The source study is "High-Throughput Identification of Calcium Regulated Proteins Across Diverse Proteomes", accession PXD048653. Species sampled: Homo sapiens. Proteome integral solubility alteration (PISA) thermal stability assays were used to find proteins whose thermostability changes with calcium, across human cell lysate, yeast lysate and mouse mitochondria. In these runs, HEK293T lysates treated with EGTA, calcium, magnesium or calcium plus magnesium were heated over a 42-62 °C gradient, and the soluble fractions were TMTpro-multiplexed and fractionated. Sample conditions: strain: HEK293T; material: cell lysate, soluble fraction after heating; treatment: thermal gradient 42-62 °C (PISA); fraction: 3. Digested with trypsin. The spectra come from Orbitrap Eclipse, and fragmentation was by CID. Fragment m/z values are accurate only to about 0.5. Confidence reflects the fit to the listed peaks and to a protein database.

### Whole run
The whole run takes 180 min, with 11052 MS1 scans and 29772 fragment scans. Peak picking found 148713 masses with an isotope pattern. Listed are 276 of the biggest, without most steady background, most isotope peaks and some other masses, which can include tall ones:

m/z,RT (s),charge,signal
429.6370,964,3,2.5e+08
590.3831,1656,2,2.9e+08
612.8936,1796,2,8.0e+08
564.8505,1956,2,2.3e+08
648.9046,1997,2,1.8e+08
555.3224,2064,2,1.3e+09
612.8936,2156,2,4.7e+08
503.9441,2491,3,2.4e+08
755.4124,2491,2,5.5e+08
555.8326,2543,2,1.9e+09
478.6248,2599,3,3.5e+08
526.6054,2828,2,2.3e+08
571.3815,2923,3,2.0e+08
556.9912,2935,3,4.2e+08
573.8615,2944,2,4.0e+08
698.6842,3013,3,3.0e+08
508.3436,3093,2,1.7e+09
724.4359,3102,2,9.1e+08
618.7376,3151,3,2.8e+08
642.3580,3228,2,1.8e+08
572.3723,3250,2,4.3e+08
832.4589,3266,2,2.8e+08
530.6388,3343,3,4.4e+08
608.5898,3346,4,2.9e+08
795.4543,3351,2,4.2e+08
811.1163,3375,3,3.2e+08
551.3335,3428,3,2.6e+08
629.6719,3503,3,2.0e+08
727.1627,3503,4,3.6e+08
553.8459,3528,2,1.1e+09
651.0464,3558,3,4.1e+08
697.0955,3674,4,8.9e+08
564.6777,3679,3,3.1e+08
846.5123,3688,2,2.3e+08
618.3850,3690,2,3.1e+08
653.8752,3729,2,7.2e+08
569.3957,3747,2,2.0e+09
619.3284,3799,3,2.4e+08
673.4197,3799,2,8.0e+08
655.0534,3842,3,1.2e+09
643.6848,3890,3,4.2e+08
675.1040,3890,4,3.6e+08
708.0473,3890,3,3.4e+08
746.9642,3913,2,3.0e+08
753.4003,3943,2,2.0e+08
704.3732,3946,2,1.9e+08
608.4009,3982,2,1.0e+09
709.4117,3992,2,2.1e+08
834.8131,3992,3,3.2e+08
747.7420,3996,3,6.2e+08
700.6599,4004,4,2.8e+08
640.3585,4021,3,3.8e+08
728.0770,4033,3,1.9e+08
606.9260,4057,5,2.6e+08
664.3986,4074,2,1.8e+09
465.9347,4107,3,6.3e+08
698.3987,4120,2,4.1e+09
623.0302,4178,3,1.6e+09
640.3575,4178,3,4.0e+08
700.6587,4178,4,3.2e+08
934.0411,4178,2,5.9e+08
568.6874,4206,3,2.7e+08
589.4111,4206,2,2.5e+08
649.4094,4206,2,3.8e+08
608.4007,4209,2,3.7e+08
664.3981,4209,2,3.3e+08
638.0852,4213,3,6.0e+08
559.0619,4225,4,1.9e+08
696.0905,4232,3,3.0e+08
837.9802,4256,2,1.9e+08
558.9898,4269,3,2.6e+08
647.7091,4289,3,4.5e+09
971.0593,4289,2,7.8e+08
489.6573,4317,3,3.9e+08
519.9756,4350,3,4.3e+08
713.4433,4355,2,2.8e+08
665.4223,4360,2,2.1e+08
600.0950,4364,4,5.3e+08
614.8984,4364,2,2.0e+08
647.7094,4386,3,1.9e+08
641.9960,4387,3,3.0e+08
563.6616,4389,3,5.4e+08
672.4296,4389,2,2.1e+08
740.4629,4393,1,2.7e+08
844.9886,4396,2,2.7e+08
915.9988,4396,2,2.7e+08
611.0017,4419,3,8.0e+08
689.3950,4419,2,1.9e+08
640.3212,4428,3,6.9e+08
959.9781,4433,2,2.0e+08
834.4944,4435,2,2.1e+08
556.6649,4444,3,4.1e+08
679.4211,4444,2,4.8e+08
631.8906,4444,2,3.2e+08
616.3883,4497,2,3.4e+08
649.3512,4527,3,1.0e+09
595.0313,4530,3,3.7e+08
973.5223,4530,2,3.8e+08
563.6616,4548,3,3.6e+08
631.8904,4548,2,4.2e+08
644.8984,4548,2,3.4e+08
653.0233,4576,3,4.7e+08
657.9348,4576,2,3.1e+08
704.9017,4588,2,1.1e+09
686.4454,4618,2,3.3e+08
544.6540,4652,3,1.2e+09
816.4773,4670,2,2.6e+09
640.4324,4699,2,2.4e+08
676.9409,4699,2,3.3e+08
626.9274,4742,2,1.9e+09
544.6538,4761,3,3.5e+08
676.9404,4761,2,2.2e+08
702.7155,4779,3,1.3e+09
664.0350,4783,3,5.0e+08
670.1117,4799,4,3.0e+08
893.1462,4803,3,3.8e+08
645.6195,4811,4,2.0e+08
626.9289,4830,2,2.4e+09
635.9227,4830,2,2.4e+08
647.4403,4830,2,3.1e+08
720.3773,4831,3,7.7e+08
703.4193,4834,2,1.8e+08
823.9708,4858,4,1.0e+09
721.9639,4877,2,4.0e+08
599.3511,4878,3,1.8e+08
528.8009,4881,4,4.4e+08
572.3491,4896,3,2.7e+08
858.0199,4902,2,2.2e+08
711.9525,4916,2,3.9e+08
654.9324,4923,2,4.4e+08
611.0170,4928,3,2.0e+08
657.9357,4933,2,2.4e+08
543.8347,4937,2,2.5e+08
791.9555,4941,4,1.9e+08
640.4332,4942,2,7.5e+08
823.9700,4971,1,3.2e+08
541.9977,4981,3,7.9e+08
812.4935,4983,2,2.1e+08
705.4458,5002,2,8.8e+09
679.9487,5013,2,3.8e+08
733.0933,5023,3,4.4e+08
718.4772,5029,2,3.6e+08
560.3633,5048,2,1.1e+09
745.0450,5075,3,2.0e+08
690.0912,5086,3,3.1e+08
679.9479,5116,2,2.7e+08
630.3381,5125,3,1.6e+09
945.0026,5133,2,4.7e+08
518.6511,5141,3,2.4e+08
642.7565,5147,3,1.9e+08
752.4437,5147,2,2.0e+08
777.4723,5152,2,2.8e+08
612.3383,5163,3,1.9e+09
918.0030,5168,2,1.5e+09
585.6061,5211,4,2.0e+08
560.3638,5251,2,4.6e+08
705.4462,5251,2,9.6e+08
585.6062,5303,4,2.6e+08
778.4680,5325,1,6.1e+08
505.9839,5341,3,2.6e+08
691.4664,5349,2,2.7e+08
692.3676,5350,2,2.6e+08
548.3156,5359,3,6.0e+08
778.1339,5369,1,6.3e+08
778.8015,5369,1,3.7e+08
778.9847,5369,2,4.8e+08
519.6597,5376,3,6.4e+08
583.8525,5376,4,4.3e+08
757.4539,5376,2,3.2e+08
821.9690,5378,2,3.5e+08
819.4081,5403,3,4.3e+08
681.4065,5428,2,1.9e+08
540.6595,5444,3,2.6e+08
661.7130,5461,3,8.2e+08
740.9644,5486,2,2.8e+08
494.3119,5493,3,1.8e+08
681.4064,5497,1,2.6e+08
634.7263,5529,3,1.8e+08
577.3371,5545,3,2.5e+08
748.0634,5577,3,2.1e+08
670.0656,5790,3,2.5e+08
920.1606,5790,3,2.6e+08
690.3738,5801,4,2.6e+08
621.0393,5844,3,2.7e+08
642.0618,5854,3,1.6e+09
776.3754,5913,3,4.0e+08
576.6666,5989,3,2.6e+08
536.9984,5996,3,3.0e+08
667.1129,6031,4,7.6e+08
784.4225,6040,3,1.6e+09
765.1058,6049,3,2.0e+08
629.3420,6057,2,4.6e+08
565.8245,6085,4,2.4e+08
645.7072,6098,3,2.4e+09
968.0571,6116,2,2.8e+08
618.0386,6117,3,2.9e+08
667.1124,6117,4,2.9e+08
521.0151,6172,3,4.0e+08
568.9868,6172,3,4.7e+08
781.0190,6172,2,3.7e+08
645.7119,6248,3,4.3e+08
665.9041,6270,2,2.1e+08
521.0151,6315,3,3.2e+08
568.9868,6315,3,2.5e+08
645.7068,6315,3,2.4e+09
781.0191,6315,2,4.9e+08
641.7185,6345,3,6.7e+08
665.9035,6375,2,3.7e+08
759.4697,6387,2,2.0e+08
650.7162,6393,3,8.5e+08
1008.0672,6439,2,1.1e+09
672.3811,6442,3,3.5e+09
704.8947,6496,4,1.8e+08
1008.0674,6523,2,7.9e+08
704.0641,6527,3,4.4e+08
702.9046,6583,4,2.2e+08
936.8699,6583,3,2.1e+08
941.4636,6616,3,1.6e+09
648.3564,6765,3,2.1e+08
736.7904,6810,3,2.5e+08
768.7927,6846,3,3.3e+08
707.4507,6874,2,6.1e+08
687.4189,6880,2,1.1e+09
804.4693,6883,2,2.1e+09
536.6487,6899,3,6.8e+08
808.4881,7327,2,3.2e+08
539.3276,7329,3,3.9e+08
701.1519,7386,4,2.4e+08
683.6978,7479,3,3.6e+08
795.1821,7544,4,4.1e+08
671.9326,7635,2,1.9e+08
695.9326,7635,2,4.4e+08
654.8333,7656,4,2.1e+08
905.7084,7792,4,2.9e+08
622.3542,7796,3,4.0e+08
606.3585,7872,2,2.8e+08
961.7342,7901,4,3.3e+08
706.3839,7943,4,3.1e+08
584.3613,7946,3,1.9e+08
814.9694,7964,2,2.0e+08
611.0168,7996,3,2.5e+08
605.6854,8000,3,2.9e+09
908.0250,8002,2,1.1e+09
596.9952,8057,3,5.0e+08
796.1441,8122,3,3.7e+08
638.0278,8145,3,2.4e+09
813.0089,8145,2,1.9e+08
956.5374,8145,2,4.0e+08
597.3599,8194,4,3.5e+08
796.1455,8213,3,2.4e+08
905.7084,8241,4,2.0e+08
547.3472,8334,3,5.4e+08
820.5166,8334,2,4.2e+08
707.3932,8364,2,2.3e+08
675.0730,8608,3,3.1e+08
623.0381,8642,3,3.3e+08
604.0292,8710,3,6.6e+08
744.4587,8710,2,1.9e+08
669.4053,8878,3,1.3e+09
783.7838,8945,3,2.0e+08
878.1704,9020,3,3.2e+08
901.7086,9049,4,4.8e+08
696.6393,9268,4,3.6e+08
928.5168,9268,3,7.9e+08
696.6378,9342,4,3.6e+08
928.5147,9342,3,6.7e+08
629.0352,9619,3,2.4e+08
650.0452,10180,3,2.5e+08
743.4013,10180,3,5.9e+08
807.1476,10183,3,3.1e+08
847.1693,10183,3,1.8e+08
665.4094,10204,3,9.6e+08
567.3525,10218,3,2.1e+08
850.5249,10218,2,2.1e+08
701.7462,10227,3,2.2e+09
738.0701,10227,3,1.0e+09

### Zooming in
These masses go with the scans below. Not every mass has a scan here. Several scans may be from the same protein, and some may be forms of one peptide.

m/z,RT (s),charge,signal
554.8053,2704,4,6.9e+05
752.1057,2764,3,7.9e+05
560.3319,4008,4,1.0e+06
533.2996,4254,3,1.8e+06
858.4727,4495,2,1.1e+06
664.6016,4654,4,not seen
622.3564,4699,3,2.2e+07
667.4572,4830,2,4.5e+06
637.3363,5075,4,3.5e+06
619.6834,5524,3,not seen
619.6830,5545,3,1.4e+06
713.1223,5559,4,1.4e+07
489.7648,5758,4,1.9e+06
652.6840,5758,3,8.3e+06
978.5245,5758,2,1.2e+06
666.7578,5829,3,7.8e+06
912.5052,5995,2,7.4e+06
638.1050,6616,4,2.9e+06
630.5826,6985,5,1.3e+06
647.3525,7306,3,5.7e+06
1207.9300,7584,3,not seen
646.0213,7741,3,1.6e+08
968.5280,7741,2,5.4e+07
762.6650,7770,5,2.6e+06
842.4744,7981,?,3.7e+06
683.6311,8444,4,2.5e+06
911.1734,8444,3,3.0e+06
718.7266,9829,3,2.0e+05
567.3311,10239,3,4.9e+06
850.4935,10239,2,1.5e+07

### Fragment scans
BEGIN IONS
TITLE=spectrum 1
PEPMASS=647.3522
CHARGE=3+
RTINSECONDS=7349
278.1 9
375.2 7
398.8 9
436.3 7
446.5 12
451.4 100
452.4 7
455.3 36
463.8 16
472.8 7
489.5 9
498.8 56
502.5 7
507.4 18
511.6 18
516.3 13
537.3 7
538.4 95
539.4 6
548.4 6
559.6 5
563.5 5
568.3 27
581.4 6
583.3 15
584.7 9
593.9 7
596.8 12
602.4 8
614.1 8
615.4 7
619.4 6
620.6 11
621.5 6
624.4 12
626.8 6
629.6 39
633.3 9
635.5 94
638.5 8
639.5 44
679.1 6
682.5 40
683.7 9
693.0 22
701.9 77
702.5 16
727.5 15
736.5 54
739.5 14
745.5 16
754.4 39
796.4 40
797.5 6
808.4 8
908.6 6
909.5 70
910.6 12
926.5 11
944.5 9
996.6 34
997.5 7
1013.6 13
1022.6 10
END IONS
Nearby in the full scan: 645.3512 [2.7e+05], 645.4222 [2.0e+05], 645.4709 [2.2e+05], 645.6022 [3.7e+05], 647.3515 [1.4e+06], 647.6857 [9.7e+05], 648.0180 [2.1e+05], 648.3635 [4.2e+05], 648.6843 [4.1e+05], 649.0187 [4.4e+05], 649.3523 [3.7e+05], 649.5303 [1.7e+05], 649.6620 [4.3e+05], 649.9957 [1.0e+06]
Assigned peaks:
- y1, 451.4
- y2, 538.4
- b10^2, 701.9
- b6, 909.5
- b7^2, 498.8
- b11-18^2 or y4-18, 736.5
- y3, 639.5
- b3, 682.5
- b5, 796.4
- y4, 754.4
- y9^2, 629.6
- b6^2, 455.3
- b7, 996.6
- b10-18^2, 693.0
- y6-18^2, 507.4
- b11^2, 745.5
- b2, 583.3
- b4, 739.5
- y6-18, 1013.6
- y6^2, 516.3
- b6-18^2, 446.5
- b6+i, 910.6
- y5-18, 926.5
- y5, 944.5
- y1+i, 452.4
- b1, 436.3
- b8^2, 593.9
- b7+i, 997.5
- y5^2, 472.8
- b5+i, 797.5
- y2+i, 539.4
Putative peptide: (+304.21)-MFVGGLSW(+3.99)DTSK(+304.21) - 90%

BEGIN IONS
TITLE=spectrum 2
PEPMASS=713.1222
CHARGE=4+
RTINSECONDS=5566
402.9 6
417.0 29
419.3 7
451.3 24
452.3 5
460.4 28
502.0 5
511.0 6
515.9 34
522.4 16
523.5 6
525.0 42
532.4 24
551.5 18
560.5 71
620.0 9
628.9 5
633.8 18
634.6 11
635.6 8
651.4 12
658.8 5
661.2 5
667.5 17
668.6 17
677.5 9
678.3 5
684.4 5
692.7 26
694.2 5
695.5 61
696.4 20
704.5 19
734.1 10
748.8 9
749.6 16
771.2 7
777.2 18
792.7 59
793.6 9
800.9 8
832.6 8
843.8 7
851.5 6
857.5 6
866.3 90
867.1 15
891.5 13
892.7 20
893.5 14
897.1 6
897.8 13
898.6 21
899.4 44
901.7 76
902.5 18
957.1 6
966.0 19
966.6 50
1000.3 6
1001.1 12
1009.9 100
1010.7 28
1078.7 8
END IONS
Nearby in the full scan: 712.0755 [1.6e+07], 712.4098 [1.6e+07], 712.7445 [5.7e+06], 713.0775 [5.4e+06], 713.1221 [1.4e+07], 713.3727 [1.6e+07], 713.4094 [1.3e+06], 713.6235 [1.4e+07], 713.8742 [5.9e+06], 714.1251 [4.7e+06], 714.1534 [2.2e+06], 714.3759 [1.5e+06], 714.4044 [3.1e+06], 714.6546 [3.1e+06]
Assigned peaks:
- y15^2, 1009.9
- y12^2, 866.3
- y13^2, 901.7
- b7^2, 560.5
- b3, 695.5
- y11^2, 792.7
- y6, 966.6
- b6^2, 525.0
- b4^2, 417.0
- b5^2, 460.4
- y9^2, 692.7
- b2, 532.4
- y1, 451.3
- b3+i, 696.4
- y14^2, 966.0
- b8^2, 633.8
- y2, 522.4
- a5, 891.5
- y3, 651.4
- b10^2 or b16^3, 734.1
- y10^2, 748.8
- b9^2 or b3-18, 677.5
- b4, 832.6
- b1, 419.3
- y5, 851.5
- y14-18^2, 957.1
- b14^2, 1000.3
- y2+i, 523.5
- y1+i, 452.3
Putative peptide: (+304.21)-NLYHSEAFSINFRDAEEAK(+304.21) - 99%

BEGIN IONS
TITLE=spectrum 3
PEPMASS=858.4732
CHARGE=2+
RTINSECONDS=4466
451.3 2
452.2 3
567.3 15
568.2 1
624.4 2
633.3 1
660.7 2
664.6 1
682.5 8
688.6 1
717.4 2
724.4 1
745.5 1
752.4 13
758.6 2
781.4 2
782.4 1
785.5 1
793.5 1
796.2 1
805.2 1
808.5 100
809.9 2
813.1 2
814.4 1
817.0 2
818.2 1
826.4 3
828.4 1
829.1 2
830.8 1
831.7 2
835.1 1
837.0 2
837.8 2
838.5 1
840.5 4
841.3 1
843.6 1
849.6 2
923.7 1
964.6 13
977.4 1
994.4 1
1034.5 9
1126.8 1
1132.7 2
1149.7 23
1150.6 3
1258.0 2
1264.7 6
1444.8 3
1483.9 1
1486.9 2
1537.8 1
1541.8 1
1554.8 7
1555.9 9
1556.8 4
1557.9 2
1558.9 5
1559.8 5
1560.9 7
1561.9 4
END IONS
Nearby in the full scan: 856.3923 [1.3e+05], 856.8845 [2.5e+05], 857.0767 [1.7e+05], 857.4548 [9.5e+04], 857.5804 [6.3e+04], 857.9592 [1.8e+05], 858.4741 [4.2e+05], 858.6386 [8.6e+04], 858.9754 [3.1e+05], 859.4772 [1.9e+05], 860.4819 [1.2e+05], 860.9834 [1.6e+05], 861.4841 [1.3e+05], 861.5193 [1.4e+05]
Assigned peaks:
- y11, 1149.7
- b2, 567.3
- y9, 964.6
- b4, 752.4
- b7, 1034.5
- y6, 682.5
- y12, 1264.7
- b1, 452.2
- y11+i, 1150.6
- b11, 1444.8
- y11-17, 1132.7
- b2+i, 568.2
Putative peptide: (+304.21)-FDGQPGQPSLLPR - 99%

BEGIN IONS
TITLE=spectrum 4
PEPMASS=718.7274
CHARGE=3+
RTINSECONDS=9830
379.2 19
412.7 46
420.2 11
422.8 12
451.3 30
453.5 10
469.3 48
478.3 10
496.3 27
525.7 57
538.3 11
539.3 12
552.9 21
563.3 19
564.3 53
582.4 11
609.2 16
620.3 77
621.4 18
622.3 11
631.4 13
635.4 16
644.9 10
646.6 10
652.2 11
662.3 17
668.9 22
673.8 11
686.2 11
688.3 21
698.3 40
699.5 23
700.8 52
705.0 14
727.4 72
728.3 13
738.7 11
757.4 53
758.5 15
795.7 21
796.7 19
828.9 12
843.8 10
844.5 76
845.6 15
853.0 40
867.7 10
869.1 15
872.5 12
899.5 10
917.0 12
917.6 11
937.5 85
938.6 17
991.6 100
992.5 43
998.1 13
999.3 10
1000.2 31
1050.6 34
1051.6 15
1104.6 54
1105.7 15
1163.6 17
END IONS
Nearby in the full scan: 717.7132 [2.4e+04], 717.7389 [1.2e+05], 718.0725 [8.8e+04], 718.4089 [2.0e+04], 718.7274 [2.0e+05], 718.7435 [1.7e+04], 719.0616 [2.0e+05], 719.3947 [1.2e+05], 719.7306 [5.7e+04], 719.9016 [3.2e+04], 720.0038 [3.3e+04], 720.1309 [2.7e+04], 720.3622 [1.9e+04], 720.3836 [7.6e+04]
Assigned peaks:
- y9, 991.6
- b6, 937.5
- y6, 620.3
- y8, 844.5
- b4, 727.4
- y10, 1104.6
- b3, 564.3
- y7, 757.4
- y9+i, 992.5
- b13^2, 853.0
- b7, 1050.6
- y9^2, 496.3
- y10^2, 552.9
- y5, 563.3
- y7^2, 379.2
- y6+i, 621.4
- b8, 1163.6
- b6+i, 938.6
- y10+i, 1105.7
- y8+i, 845.6
- b7+i, 1051.6
- y7+i, 758.5
- b4+i, 728.3
- y8^2, 422.8
- b14-18^2, 872.5
- b15^2, 917.0
- b8^2, 582.4
- b1, 420.2
Putative peptide: (+304.21)-DSGYPLIIFSHGLGAFR - 99%

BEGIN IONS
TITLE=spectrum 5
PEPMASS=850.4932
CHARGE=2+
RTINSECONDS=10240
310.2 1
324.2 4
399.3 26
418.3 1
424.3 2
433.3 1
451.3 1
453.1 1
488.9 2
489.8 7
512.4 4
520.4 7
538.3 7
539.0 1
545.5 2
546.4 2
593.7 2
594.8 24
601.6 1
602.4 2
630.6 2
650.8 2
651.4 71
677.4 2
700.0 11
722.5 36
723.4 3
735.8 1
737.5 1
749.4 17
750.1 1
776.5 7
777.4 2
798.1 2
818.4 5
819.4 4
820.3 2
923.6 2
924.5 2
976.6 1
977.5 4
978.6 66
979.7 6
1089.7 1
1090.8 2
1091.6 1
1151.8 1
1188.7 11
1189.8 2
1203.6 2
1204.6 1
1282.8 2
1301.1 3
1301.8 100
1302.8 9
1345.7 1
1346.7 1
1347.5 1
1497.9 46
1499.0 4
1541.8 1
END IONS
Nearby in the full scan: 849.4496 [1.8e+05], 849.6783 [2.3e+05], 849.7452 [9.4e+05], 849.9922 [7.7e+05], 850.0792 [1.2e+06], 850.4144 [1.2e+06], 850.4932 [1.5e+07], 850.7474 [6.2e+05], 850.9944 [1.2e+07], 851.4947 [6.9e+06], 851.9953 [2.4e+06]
Assigned peaks:
- b9, 1301.8
- b6, 978.6
- b11, 1497.9
- y7, 722.5
- y4, 399.3
- b8, 1188.7
- b9+i, 1302.8
- b4, 776.5
- b6+i, 979.7
- y5, 512.4
- b11+i, 1499.0
- y7+i, 723.4
- b3, 677.4
- b8+i, 1189.8
- b4+i, 777.4
Putative peptide: (+304.21)-QLMVAMPLLPVPS - 99%

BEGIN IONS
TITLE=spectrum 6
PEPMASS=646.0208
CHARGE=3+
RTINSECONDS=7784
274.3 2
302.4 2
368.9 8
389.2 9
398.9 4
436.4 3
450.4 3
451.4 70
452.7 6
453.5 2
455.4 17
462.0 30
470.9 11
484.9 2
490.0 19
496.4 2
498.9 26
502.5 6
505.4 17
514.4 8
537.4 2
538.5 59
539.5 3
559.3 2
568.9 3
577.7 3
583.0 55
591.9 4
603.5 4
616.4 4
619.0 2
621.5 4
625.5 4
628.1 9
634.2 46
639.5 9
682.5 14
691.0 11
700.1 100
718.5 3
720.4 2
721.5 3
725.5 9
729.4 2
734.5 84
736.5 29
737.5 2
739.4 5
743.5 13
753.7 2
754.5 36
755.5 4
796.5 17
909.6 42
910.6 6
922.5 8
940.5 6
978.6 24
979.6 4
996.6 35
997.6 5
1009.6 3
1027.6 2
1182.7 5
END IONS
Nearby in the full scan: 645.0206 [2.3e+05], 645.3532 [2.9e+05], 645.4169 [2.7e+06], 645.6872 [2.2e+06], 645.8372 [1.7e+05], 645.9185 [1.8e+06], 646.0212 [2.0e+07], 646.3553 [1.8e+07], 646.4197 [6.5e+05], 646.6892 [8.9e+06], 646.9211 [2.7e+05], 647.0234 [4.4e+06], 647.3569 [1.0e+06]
Relative to scan 1, this peptide measures about 3.99 Da lighter. Recurring here: scan 1's b6, b6^2, b7, b7^2, y1, y2, y3 and y4. Shifted by that mass, divided by the ion's charge: that scan's b8^2 to 591.9, b10^2 to 700.1, b11^2 to 743.5, y5 to 940.5, y5^2 to 470.9.
Assigned peaks:
- b10^2, 700.1
- b11-18^2, 734.5
- y1, 451.4
- y2, 538.5
- b8-18^2, 583.0
- b6, 909.6
- y4, 754.5
- b7, 996.6
- y4-18, 736.5
- b7^2, 498.9
- b7-18, 978.6
- b7-18^2, 490.0
- y6-18^2, 505.4
- b6^2, 455.4
- b5, 796.5
- b3, 682.5
- b11^2, 743.5
- b10-18^2, 691.0
- y5^2, 470.9
- y3, 639.5
- y9^2, 628.1
- y6^2, 514.4
- y5-18, 922.5
- y5, 940.5
- b6+i, 910.6
- b4, 739.4
- b7+i, 997.6
- b8, 1182.7
- y3-18, 621.5
- b8^2, 591.9
- y4+i, 755.5
- b7-18+i, 979.6
- y6-18, 1009.6
- b4-18, 721.5
- b1, 436.4
- y2+i, 539.5
- y6, 1027.6
Putative peptide: (+304.21)-MFVGGLSWDTSK(+304.21) - 99%

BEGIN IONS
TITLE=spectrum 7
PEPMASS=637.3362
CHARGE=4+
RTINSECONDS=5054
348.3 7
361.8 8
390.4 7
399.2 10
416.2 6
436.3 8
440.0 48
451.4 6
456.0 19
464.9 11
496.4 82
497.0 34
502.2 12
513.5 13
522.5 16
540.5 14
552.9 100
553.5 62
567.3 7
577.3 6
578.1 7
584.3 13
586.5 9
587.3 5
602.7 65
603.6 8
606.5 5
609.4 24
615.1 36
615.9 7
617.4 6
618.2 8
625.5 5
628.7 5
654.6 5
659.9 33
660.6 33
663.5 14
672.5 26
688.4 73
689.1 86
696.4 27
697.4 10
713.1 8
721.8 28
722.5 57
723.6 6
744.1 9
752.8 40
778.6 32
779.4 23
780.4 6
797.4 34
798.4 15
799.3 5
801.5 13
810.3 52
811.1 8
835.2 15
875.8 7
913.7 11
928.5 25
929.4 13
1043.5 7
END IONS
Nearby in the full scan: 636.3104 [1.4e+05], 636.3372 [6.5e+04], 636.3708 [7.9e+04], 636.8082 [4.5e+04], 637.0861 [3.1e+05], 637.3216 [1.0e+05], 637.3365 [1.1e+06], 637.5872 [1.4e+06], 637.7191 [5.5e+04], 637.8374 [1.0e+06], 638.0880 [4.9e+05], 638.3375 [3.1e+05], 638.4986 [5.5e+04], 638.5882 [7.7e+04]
Assigned peaks:
- y7^2, 552.9
- y10^2, 688.4
- y8^2, 602.7
- y4, 722.5
- y12^2, 810.3
- y5^2, 440.0
- y11^2, 752.8
- b8^2, 615.1
- b4, 797.4
- y9^2, 659.9
- b11^2, 778.6
- b10^2, 721.8
- b3, 696.4
- b9^2, 672.5
- b5, 928.5
- b12^2, 835.2
- b4+i, 798.4
- y12^3, 540.5
- b9-18^2, 663.5
- b5+i, 929.4
- y13^3, 584.3
- y11^3, 502.2
- b5^2, 464.9
- b3+i, 697.4
- b7^2, 586.5
- b10-18^2, 713.1
- b1, 436.3
- y4^2, 361.8
- b6, 1043.5
- b2, 567.3
- y13^2, 875.8
- y4+i, 723.6
- y1, 451.4
- y3, 625.5
Putative peptide: (+304.21)-MMETMDQGDVIIRPSSK(+304.21) - 99%

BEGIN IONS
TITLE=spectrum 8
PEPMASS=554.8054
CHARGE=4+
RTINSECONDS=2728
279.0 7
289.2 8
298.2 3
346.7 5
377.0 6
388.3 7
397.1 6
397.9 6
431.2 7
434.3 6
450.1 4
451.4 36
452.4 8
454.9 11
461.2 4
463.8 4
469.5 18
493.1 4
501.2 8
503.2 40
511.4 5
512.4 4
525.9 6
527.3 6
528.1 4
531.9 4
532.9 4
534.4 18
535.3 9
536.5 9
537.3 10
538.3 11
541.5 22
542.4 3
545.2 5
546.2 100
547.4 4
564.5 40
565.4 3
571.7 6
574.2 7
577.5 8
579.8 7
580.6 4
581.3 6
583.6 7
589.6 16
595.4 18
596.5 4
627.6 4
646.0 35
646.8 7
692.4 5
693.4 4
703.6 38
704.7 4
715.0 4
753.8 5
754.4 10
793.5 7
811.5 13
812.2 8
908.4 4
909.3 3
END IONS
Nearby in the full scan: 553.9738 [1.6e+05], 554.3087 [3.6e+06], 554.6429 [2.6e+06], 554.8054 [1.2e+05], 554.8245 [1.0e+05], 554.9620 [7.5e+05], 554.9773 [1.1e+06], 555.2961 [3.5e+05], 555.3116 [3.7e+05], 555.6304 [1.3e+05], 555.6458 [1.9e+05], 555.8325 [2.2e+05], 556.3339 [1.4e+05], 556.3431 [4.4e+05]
Assigned peaks:
- y9^3, 546.2
- b4^2, 564.5
- b6^2, 703.6
- y1, 451.4
- b5^2, 646.0
- y3, 595.4
- y5 or b8^2, 811.5
- y2, 538.3
- y6-18^2, 454.9
- b7^2, 754.4
- y3-18, 577.5
- y1+i, 452.4
- b2, 581.3
- y4-18, 692.4
- y6^2, 463.8
- y3+i, 596.5
Putative peptide: (+304.21)-EFNK(+304.21)YDTDGSK(+304.21) - 99%

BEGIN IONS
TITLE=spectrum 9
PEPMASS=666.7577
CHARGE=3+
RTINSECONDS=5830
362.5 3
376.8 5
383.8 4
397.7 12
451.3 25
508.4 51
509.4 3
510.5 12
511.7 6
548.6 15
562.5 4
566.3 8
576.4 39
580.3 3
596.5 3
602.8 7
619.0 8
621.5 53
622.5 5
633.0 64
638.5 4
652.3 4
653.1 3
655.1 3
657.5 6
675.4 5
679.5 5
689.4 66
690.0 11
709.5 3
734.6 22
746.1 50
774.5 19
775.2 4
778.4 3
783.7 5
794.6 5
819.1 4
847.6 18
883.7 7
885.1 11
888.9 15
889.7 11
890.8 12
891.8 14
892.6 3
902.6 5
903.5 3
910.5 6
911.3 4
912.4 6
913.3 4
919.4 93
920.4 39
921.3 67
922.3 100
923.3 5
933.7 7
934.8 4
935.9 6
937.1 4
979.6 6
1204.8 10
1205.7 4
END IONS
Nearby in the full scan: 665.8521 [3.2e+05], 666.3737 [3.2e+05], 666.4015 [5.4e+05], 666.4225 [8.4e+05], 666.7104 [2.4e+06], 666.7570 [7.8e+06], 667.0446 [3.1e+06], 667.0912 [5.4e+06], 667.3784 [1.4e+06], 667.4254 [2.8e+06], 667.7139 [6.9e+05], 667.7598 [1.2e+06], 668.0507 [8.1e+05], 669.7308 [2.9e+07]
Assigned peaks:
- b7^2, 689.4
- b6^2, 633.0
- y3, 621.5
- y2, 508.4
- b8^2, 746.1
- b5^2, 576.4
- y1, 451.3
- y4, 734.6
- b9^2, 774.5
- y5, 847.6
- b3, 891.8
- b2^2, 397.7
- y8, 1204.8
- y8^2, 602.8
- y3+i, 622.5
- b2, 794.6
- y9^2, 819.1
- y8+i, 1205.7
- y2+i, 509.4
- b3+i, 892.6
Putative peptide: (+304.21)-GK(+304.21)PMELIIGK(+304.21) - 99%

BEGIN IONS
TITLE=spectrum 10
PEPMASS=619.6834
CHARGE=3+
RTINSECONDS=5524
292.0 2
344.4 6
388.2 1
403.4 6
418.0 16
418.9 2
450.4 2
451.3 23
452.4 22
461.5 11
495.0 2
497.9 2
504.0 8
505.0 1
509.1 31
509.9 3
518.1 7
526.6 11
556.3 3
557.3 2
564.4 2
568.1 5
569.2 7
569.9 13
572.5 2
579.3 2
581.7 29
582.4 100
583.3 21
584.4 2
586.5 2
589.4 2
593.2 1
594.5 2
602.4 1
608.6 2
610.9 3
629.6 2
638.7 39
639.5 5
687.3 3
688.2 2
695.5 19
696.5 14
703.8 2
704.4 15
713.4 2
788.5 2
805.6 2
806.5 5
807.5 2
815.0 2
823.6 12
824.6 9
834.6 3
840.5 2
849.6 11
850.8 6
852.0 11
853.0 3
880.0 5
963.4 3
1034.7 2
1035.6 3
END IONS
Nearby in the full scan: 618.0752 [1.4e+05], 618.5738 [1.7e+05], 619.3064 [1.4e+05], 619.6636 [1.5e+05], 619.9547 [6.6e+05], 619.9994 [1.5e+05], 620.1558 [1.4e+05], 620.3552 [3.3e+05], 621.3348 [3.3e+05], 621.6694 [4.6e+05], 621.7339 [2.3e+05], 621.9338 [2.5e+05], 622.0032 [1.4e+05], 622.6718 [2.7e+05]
Assigned peaks:
- y2, 582.4
- b8^2, 638.7
- b6-18^2, 509.1
- b7^2, 581.7
- y1, 451.3
- y2+i, 583.3
- y3, 695.5
- b4^2, 418.0
- y4, 823.6
- b5^2, 461.5
- b6^2, 518.1
- b3^2, 344.4
- b2, 556.3
- b3, 687.3
- b4, 834.6
- b6, 1034.7
- b2+i, 557.3
Putative peptide: (+304.21)-NHMFSIQIMK(+304.21) - 99%

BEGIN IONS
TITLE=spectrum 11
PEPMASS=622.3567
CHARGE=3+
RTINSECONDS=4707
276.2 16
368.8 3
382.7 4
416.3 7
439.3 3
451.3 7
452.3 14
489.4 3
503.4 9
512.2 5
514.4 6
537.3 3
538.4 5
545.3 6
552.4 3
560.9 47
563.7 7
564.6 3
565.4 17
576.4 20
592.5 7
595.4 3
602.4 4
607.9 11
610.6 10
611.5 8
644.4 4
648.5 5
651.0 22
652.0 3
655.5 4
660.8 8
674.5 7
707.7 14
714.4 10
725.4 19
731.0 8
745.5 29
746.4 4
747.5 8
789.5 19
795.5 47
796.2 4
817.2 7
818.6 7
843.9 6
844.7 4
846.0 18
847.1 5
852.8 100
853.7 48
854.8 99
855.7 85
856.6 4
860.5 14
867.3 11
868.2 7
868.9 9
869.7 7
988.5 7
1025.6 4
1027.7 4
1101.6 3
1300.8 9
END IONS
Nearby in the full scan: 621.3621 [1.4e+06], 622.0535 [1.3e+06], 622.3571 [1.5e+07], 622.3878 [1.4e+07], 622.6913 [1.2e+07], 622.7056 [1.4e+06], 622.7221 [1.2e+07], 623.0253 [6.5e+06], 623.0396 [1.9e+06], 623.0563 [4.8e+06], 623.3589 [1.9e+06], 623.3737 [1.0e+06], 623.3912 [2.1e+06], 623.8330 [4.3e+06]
Assigned peaks:
- b7^2, 560.9
- y6, 745.5
- b11^2, 789.5
- b10^2, 725.4
- b12^2, 846.0
- y7, 860.5
- b6^2, 503.4
- b4-17, 747.5
- b9^2, 660.8
- y3, 416.3
- y8, 988.5
- y11^2, 674.5
- y4, 545.3
- b3-17, 648.5
- y5, 644.4
- y9, 1101.6
- b5^2, 439.3
Putative peptide: (+304.21)-RGFVLQDTVEQLR - 99%

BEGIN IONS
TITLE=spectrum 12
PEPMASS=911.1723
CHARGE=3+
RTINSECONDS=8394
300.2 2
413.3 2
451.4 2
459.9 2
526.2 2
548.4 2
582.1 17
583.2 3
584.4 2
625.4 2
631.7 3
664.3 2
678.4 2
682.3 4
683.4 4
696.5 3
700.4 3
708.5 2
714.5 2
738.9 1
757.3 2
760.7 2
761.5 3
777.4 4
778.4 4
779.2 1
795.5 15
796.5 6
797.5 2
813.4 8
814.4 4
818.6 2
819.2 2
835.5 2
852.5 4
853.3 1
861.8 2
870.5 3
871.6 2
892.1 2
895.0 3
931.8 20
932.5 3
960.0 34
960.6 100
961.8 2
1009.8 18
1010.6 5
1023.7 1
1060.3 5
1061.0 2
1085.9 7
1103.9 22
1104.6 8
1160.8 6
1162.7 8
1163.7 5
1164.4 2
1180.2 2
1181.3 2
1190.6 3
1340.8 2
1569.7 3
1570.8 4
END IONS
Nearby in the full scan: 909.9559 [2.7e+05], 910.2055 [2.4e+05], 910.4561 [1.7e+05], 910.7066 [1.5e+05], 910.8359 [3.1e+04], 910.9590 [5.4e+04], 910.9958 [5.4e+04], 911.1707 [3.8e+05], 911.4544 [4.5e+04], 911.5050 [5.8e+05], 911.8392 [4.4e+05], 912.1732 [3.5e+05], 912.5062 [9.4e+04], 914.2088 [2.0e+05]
Assigned peaks:
- y14^2, 960.0
- y17^2, 1103.9
- y13^2, 931.8
- y15^2, 1009.8
- y7^2, 582.1
- b8-18, 795.5
- y7, 1162.7
- b8, 813.4
- b8-18+i, 796.5
- y16^2, 1060.3
- y7+i, 1163.7
- b8+i, 814.4
- b9-18, 852.5
- b9, 870.5
- b7-18, 696.5
- y8^2, 631.7
- b15, 1569.7
- y11^2, 818.6
- b7, 714.5
- b9+i, 871.6
- b9-18+i, 853.3
Putative peptide: AEVLISTVGPEDC(+57.02)VVPFLTRPK(+304.21) - 99%

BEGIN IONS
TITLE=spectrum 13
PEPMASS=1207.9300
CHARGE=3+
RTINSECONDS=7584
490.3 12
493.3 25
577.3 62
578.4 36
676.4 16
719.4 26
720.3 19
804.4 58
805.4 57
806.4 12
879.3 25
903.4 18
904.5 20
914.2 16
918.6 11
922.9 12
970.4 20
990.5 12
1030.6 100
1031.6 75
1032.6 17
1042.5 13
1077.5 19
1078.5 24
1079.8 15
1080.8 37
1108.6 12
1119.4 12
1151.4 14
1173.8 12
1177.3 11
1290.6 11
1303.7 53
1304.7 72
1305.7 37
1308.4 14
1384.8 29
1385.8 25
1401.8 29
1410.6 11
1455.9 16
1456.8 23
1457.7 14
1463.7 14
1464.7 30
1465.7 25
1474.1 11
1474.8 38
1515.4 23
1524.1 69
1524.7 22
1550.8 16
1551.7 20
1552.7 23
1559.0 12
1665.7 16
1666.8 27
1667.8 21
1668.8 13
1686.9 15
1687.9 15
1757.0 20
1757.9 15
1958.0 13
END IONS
Assigned peaks:
- b7, 1030.6
- b7+i, 1031.6
- y5, 577.3
- y8, 804.4
- y13, 1303.7
- b27-18^2, 1464.7
- b11, 1384.8
- b31^2, 1666.8
- b4, 719.4
- b11+i, 1385.8
- b2, 493.3
- b15, 1757.0
- y11, 1077.5
- y9, 903.4
- y6, 676.4
- b12, 1455.9
- y15, 1550.8
- y16, 1665.7
- b15+i, 1757.9
- y14, 1463.7
- y22^2, 1119.4
- y4, 490.3
- y10, 990.5
- b16^2, 922.9
- b27^2, 1474.1
Putative peptide: (+304.21)-STPEPTLPSAVATEASLDSC(+57.02)PESSVGAVSSLDR - 99%

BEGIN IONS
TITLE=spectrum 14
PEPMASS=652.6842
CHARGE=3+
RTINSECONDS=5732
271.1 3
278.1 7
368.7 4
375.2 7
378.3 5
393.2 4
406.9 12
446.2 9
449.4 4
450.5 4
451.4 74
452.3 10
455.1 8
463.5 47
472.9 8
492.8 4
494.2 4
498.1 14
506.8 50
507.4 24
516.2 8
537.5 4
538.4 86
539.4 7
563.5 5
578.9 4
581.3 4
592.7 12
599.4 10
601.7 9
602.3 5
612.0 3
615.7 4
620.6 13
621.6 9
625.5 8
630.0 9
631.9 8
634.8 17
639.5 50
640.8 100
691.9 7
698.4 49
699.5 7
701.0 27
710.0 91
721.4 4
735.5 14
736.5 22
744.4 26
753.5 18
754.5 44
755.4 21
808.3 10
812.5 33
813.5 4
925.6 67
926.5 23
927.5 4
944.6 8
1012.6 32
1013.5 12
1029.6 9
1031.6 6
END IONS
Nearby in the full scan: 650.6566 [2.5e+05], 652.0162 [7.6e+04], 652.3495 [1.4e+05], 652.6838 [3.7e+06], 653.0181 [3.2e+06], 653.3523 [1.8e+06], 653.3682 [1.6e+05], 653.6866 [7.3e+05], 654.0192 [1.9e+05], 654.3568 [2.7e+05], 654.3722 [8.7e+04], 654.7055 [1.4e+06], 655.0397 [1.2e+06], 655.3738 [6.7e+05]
Relative to scan 1, the neutral mass is about 16.00 Da heavier. Shared peaks include scan 1's y1, y2, y3, y4, y5, y5^2, y6^2 and y9^2. Shifted by that mass, divided by the ion's charge: scan 1's b2 to 599.4, b3 to 698.4, b5 to 812.5, b6 to 925.6, b6^2 to 463.5.
Assigned peaks:
- b10^2, 710.0
- y2, 538.4
- y1, 451.4
- b6, 925.6
- b7^2, 506.8
- y3, 639.5
- b3, 698.4
- b6^2, 463.5
- y4, 754.5
- b5, 812.5
- b7, 1012.6
- b10-18^2, 701.0
- b6+i, 926.5
- y4-18, 736.5
- b5^2, 406.9
- b7+i, 1013.5
- b2, 599.4
- y8^2 or b8^2, 601.7
- y9^2, 630.0
- y5^2, 472.9
- y5, 944.6
- y6^2, 516.2
- y2+i, 539.4
- b3+i, 699.5
- y6, 1031.6
- b2-18, 581.3
- b5+i, 813.5
Putative peptide: (+304.21)-M(+15.99)FVGGLSW(+3.99)DTSK(+304.21) - 90%

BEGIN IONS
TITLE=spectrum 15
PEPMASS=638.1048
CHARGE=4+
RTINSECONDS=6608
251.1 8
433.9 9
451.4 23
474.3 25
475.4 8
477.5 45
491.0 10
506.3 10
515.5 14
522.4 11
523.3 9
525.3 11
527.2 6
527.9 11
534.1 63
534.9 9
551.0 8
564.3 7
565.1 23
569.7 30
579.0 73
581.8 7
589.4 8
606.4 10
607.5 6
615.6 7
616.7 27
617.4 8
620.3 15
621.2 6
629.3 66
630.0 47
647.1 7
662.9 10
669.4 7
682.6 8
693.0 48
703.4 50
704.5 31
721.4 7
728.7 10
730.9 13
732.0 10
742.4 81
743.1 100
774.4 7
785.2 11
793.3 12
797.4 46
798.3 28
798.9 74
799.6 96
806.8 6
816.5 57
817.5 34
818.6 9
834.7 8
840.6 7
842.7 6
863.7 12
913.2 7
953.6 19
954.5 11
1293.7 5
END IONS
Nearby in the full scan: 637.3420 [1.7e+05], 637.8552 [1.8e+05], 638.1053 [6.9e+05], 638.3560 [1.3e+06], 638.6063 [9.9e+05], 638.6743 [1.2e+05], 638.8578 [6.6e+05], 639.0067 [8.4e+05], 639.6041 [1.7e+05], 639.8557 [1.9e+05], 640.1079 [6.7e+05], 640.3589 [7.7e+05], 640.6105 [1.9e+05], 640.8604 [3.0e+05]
Assigned peaks:
- b7^2, 742.4
- b8^2, 798.9
- b9^3, 579.0
- b5^2, 629.3
- y8^2, 534.1
- y6, 816.5
- y5, 703.4
- b12^3, 693.0
- y7^2, 477.5
- y6+i, 817.5
- b10^3, 616.7
- y3, 474.3
- b4^2, 565.1
- y7, 953.6
- b3^2, 515.5
- y7+i, 954.5
- b2^2, 433.9
- y4, 589.4
- y3+i, 475.4
- y10^2, 647.1
- y13^2, 842.7
Putative peptide: (+304.21)-K(+304.21)EYVEPELHINDLWR - 99%

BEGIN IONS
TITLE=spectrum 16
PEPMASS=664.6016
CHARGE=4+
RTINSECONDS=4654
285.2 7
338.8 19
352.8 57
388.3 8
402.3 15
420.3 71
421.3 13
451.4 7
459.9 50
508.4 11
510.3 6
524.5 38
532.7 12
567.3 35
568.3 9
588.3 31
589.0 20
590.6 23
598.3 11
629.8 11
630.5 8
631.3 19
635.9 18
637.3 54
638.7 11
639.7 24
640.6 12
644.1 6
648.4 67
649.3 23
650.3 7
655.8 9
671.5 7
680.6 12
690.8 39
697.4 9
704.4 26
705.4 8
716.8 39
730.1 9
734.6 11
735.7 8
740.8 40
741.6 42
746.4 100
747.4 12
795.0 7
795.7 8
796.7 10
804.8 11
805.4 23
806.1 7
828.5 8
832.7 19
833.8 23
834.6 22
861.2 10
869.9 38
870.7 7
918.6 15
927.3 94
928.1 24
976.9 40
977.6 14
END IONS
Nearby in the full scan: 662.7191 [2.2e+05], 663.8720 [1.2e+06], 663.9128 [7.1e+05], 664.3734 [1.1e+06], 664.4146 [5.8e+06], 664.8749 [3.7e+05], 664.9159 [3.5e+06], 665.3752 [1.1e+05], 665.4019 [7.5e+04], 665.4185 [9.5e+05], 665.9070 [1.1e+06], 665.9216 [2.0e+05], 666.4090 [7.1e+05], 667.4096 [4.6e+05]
Assigned peaks:
- y16^3 or b14^3, 746.4
- y13^2, 927.3
- y3 or b1, 420.3
- y5, 648.4
- b3^2, 352.8
- b11^3, 637.3
- b5^2, 459.9
- y14^2, 976.9
- y9^2, 690.8
- y12^2, 869.9
- b6^2, 524.5
- b2, 567.3
- b7^2, 588.3
- b3, 704.4
- y7^2, 590.6
- y5+i, 649.3
- y11^2, 805.4
- b4^2 or y3-18, 402.3
- b9-18^2, 680.6
- y6, 747.4
- b8-18^2, 629.8
- b10-18^2, 730.1
- b2+i, 568.3
- y15^3, 697.4
- b3+i, 705.4
Putative peptide: (+304.21)-DFHVDEQTTVK(+304.21)VPMMNR - 99%

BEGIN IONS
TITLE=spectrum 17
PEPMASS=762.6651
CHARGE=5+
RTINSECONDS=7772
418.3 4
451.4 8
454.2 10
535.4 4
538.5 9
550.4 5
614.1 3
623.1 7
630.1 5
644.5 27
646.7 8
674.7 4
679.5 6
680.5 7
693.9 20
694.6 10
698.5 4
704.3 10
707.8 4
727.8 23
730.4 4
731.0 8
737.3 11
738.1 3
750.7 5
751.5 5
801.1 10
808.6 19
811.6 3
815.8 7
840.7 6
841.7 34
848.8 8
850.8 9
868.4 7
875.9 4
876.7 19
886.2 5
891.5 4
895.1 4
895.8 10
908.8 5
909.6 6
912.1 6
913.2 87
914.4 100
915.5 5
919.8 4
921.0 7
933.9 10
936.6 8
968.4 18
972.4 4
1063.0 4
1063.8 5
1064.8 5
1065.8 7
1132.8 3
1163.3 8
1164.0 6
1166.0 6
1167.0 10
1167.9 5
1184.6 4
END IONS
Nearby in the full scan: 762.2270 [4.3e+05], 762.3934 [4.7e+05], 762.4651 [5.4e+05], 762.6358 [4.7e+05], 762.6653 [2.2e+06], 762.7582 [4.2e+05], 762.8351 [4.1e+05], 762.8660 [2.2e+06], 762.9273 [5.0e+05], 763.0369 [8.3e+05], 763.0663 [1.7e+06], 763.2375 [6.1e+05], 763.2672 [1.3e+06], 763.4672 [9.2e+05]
Assigned peaks:
- y15^3, 841.7
- b7^2, 644.5
- y7^2, 693.9
- b15^3, 808.6
- y19^3, 968.4
- b13^3, 737.3
- b12^3, 704.3
- b3^2, 454.2
- y9^2, 801.1
- y10^2, 850.8
- b5^2, 538.5
- y1, 451.4
- y12^2, 936.6
- y3, 679.5
- y2, 550.4
- y11^2, 886.2
- b1, 418.3
Putative peptide: (+304.21)-IGK(+304.21)PAPDFK(+304.21)ATAVVDGAFK(+304.21)EVK(+304.21) - 99%

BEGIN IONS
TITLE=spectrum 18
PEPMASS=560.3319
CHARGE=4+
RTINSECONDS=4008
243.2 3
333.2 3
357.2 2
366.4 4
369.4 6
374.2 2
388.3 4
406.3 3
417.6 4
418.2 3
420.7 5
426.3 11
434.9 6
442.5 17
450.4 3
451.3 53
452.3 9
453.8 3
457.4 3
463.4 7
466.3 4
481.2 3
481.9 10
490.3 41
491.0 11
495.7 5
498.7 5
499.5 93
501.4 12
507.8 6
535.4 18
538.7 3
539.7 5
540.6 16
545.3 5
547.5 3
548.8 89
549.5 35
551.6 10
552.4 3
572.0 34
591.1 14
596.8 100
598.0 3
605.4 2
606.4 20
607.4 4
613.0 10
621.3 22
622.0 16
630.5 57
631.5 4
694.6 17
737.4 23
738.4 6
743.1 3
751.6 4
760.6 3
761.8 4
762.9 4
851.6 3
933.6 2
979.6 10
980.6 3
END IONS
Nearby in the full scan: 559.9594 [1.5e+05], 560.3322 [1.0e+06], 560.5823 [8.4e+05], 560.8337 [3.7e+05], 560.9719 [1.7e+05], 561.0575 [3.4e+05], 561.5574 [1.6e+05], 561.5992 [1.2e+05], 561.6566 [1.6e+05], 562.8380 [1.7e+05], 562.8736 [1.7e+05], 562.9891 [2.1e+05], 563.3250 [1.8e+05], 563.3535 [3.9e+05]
Assigned peaks:
- y3^2, 499.5
- y4^2, 548.8
- y5^2, 630.5
- y1, 451.3
- b6^2, 490.3
- b7^2, 572.0
- b4, 737.4
- b8^2, 621.3
- b3, 606.4
- y2^2, 442.5
- y6^2, 694.6
- y7^3, 501.4
- b5^2, 426.3
- b6, 979.6
- y1+i, 452.3
- b4+i, 738.4
- y7^2, 751.6
- b3+i, 607.4
- b5, 851.6
- b1, 406.3
Putative peptide: (+304.21)-TSLMNQYVNK(+304.21)K(+304.21) - 99%

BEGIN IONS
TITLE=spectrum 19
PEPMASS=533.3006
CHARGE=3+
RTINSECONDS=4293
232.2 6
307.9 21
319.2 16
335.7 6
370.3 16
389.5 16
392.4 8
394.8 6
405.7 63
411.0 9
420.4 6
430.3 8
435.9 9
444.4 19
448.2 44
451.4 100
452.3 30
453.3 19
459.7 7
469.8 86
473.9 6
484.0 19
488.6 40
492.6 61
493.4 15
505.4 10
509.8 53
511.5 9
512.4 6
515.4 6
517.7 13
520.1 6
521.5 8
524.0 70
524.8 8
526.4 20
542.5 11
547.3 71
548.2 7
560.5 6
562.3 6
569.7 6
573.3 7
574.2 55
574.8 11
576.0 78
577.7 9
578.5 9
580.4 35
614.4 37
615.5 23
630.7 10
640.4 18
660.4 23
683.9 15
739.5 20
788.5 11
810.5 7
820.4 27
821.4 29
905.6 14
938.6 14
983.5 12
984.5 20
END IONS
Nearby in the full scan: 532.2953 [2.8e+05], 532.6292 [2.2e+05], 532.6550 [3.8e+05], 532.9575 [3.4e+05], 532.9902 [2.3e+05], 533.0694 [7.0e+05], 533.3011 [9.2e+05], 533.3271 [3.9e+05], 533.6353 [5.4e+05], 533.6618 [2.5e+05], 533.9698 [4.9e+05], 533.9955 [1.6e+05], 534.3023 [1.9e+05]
Assigned peaks:
- b6^2, 469.8
- b8^2, 576.0
- y5, 547.3
- y4, 448.2
- y6, 660.4
- b4, 739.5
- b7^2, 526.4
- b9^2, 640.4
- y3, 319.2
- b10^2, 683.9
- b6, 938.6
- y7, 788.5
- y5+i, 548.2
- b5, 810.5
- y7^2, 394.8
- y2, 232.2
Putative peptide: (+304.21)-ATVYAQLVESGR - 99%

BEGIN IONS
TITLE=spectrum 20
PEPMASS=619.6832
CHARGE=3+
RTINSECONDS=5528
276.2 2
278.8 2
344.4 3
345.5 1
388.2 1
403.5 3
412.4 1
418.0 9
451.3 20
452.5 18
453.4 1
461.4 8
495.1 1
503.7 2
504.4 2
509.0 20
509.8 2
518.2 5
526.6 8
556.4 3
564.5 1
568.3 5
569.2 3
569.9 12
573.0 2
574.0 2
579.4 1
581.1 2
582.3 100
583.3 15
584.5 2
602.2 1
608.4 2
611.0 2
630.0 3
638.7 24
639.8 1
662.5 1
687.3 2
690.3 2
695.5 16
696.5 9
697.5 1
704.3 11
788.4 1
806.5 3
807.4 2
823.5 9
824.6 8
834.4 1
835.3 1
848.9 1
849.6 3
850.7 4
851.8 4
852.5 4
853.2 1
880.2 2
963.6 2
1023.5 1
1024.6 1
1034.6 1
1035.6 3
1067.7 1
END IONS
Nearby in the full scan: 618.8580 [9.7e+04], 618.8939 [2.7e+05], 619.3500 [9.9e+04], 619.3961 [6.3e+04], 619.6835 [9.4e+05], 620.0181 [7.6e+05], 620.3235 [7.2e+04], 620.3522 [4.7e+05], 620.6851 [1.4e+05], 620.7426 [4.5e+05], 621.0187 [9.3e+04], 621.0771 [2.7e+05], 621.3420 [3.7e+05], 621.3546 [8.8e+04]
The same precursor as scan 10 and at about the same time. Recurring here: that scan's b3^2, b4^2, b5^2, b8^2, y1, y2, y3 and y4.
Assigned peaks:
- y2, 582.3
- b8^2, 638.7
- b6-18^2, 509.0
- y1, 451.3
- y3, 695.5
- y2+i, 583.3
- b9^2, 704.3
- y4, 823.5
- b4^2, 418.0
- y3+i, 696.5
- b5^2, 461.4
- b3^2, 344.4
- b2, 556.4
- b7-18^2, 573.0
Putative peptide: (+304.21)-NHMFSIQIMK(+304.21) - 99%

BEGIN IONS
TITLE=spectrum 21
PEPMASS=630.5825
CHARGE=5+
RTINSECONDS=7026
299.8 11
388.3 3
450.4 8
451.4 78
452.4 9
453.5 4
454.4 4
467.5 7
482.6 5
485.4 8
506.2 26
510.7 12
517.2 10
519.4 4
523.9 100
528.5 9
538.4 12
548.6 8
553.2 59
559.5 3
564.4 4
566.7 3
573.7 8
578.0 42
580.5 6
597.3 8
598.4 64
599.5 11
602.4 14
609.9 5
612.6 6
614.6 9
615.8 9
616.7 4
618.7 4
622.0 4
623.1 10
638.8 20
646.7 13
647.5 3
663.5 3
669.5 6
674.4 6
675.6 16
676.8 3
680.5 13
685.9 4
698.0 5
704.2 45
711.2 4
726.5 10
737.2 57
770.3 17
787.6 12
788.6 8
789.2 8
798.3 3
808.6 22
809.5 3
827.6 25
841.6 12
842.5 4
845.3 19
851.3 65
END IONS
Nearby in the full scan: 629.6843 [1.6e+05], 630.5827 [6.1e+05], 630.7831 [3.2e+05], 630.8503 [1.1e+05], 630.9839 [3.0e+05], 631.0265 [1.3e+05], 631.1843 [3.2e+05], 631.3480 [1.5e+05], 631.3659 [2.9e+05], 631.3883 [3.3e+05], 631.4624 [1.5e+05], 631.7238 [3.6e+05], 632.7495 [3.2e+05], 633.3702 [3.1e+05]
Compared with scan 17, this peptide measures about 660.41 Da lighter. Recurring here: that scan's b5^2, b12^3, b13^3 and y1.
Assigned peaks:
- y1, 451.4
- b17^3, 851.3
- y2, 598.4
- b13^3, 737.2
- b12^3, 704.2
- b14^3, 770.3
- y5, 841.6
- b5^2, 538.4
- y2^2, 299.8
- y2+i, 599.5
- y4, 726.5
- y1+i, 452.4
- y3, 669.5
- y5+i, 842.5
Putative peptide: (+304.21)-IGK(+304.21)PAPDFK(+304.21)ATAVVDGAFK(+304.21) - 99%

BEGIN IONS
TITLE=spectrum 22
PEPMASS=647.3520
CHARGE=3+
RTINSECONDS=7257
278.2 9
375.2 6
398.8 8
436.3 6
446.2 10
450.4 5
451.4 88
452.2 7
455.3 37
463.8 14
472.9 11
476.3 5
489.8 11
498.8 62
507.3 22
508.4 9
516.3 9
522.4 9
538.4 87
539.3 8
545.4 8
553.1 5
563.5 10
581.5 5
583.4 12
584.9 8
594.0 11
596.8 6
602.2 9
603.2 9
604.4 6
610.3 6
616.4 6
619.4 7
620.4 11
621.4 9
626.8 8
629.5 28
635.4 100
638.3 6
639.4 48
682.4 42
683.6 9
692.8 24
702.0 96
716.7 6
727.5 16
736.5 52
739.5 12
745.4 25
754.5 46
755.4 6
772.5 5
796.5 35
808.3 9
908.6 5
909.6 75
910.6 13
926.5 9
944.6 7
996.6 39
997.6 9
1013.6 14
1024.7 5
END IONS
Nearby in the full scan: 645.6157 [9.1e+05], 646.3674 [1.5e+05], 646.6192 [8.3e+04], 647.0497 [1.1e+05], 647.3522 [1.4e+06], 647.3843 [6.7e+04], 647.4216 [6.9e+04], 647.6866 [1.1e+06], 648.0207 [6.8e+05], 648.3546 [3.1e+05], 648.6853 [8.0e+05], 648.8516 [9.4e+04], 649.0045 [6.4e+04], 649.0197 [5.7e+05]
The same precursor as scan 1, but 2 min earlier. The peaks in common include that scan's b11^2, y1, y2, y3, y4, y5, y5^2 and y6^2.
Assigned peaks:
- b10^2, 702.0
- y1, 451.4
- y2, 538.4
- b6, 909.6
- b7^2, 498.8
- b11-18^2 or y4-18, 736.5
- y3, 639.4
- y4, 754.5
- b3, 682.4
- b7, 996.6
- b6^2, 455.3
- b5, 796.5
- b11^2, 745.4
- y6-18^2, 507.3
- y6-18, 1013.6
- b6+i, 910.6
- b2, 583.4
- b4, 739.5
- b7-18^2, 489.8
- b8^2, 594.0
- y5^2, 472.9
- y5-18, 926.5
- b7+i, 997.6
- y6^2, 516.3
- b8-18^2, 584.9
- y2+i, 539.3
- y5, 944.6
- y1+i, 452.2
- y4+i, 755.4
- b1, 436.3
Putative peptide: (+304.21)-MFVGGLSW(+3.99)DTSK(+304.21) - 90%

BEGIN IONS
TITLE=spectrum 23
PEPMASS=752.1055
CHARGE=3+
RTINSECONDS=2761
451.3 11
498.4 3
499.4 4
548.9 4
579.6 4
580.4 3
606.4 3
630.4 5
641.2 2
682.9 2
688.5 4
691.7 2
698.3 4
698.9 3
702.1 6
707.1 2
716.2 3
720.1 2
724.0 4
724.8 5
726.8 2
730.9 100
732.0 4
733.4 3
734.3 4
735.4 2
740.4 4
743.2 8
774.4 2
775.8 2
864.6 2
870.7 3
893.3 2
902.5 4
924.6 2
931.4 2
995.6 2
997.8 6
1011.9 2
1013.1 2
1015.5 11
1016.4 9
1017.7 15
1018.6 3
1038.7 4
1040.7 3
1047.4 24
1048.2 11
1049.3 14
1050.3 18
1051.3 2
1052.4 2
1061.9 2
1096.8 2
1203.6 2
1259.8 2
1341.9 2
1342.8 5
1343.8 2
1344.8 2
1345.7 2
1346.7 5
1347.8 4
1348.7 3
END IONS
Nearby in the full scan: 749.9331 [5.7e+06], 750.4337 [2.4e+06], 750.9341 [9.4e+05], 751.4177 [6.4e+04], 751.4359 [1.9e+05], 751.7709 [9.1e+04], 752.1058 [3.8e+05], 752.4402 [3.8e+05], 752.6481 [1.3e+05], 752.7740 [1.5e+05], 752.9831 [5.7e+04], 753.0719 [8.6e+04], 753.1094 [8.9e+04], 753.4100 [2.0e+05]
Against scan 18, this peptide measures about 16.00 Da heavier. Shared peaks include scan 18's b3, y1 and y5^2. Shifted by that mass, divided by the ion's charge: that scan's b6 to 995.6, b6^2 to 498.4.
Assigned peaks:
- y1, 451.3
- y7-17^2, 743.2
- y3, 997.8
- y5^2, 630.4
- b10^2, 902.5
- b3, 606.4
- b6^2, 498.4
- b6, 995.6
- y5, 1259.8
Putative peptide: (+304.21)-TSLM(+15.99)NQYVNK(+304.21)K(+304.21) - 90%

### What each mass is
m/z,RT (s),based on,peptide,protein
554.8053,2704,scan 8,(+304.21)-EFNK(+304.21)YDTDGSK(+304.21),ACTR3
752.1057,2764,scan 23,(+304.21)-TSLM(+15.99)NQYVNK(+304.21)K(+304.21),RAB7A
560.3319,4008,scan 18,(+304.21)-TSLMNQYVNK(+304.21)K(+304.21),RAB7A
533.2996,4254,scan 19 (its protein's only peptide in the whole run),(+304.21)-ATVYAQLVESGR,PRMT7 (rests on one peptide)
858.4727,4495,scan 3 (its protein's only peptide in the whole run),(+304.21)-FDGQPGQPSLLPR,PCF11 (rests on one peptide)
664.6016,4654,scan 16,(+304.21)-DFHVDEQTTVK(+304.21)VPMMNR,"SERPINA1 of Bos taurus, a contaminant"
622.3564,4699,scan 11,(+304.21)-RGFVLQDTVEQLR,MARS1
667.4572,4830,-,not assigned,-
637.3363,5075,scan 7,(+304.21)-MMETMDQGDVIIRPSSK(+304.21),SUPT6H
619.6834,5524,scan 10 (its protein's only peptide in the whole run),(+304.21)-NHMFSIQIMK(+304.21),RALGAPA1 (rests on one peptide)
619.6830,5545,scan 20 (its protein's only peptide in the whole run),(+304.21)-NHMFSIQIMK(+304.21),RALGAPA1 (rests on one peptide)
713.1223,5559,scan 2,(+304.21)-NLYHSEAFSINFRDAEEAK(+304.21),"SERPINA1 of Bos taurus, a contaminant"
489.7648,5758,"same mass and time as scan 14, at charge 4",(+304.21)-M(+15.99)FVGGLSW(+3.99)DTSK(+304.21),HNRNPAB
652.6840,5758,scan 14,(+304.21)-M(+15.99)FVGGLSW(+3.99)DTSK(+304.21),HNRNPAB
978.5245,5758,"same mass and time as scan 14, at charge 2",(+304.21)-M(+15.99)FVGGLSW(+3.99)DTSK(+304.21),HNRNPAB
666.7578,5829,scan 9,(+304.21)-GK(+304.21)PMELIIGK(+304.21),AIP
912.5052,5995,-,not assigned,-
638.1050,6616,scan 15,(+304.21)-K(+304.21)EYVEPELHINDLWR,SUPT6H
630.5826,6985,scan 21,(+304.21)-IGK(+304.21)PAPDFK(+304.21)ATAVVDGAFK(+304.21),PRDX2
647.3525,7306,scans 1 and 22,(+304.21)-MFVGGLSW(+3.99)DTSK(+304.21),HNRNPAB
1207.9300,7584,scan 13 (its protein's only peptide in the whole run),(+304.21)-STPEPTLPSAVATEASLDSC(+57.02)PESSVGAVSSLDR,NACAD (rests on one peptide)
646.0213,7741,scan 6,(+304.21)-MFVGGLSWDTSK(+304.21),HNRNPAB
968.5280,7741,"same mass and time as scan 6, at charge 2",(+304.21)-MFVGGLSWDTSK(+304.21),HNRNPAB
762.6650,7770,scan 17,(+304.21)-IGK(+304.21)PAPDFK(+304.21)ATAVVDGAFK(+304.21)EVK(+304.21),PRDX2
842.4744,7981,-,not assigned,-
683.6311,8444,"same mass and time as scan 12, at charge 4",AEVLISTVGPEDC(+57.02)VVPFLTRPK(+304.21),MARS1
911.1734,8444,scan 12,AEVLISTVGPEDC(+57.02)VVPFLTRPK(+304.21),MARS1
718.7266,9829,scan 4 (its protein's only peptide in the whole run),(+304.21)-DSGYPLIIFSHGLGAFR,PAFAH2 (rests on one peptide)
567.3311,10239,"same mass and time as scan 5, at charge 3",(+304.21)-QLMVAMPLLPVPS,PIH1D1
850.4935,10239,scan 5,(+304.21)-QLMVAMPLLPVPS,PIH1D1

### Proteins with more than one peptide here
- Scans 2 and 16: 2 peptides of Alpha-1-antiproteinase (SERPINA1, P34955, Bos taurus), a common contaminant. These scans cover residues 158-176 and 229-245 of its 416 residues.
- Scans 7 and 15: 2 peptides of Transcription elongation factor SPT6 (SUPT6H, Q7KZ85). These scans cover residues 381-395 and 1346-1362 of its 1726 residues.
- Scans 11 and 12: 2 peptides of Methionine--tRNA ligase, cytoplasmic (MARS1, P56192). These scans cover residues 26-47 and 376-388 of its 900 residues.
- Scans 17 and 21: 2 peptides of Peroxiredoxin-2 (PRDX2, P32119). These scans cover residues 8-29 of its 198 residues.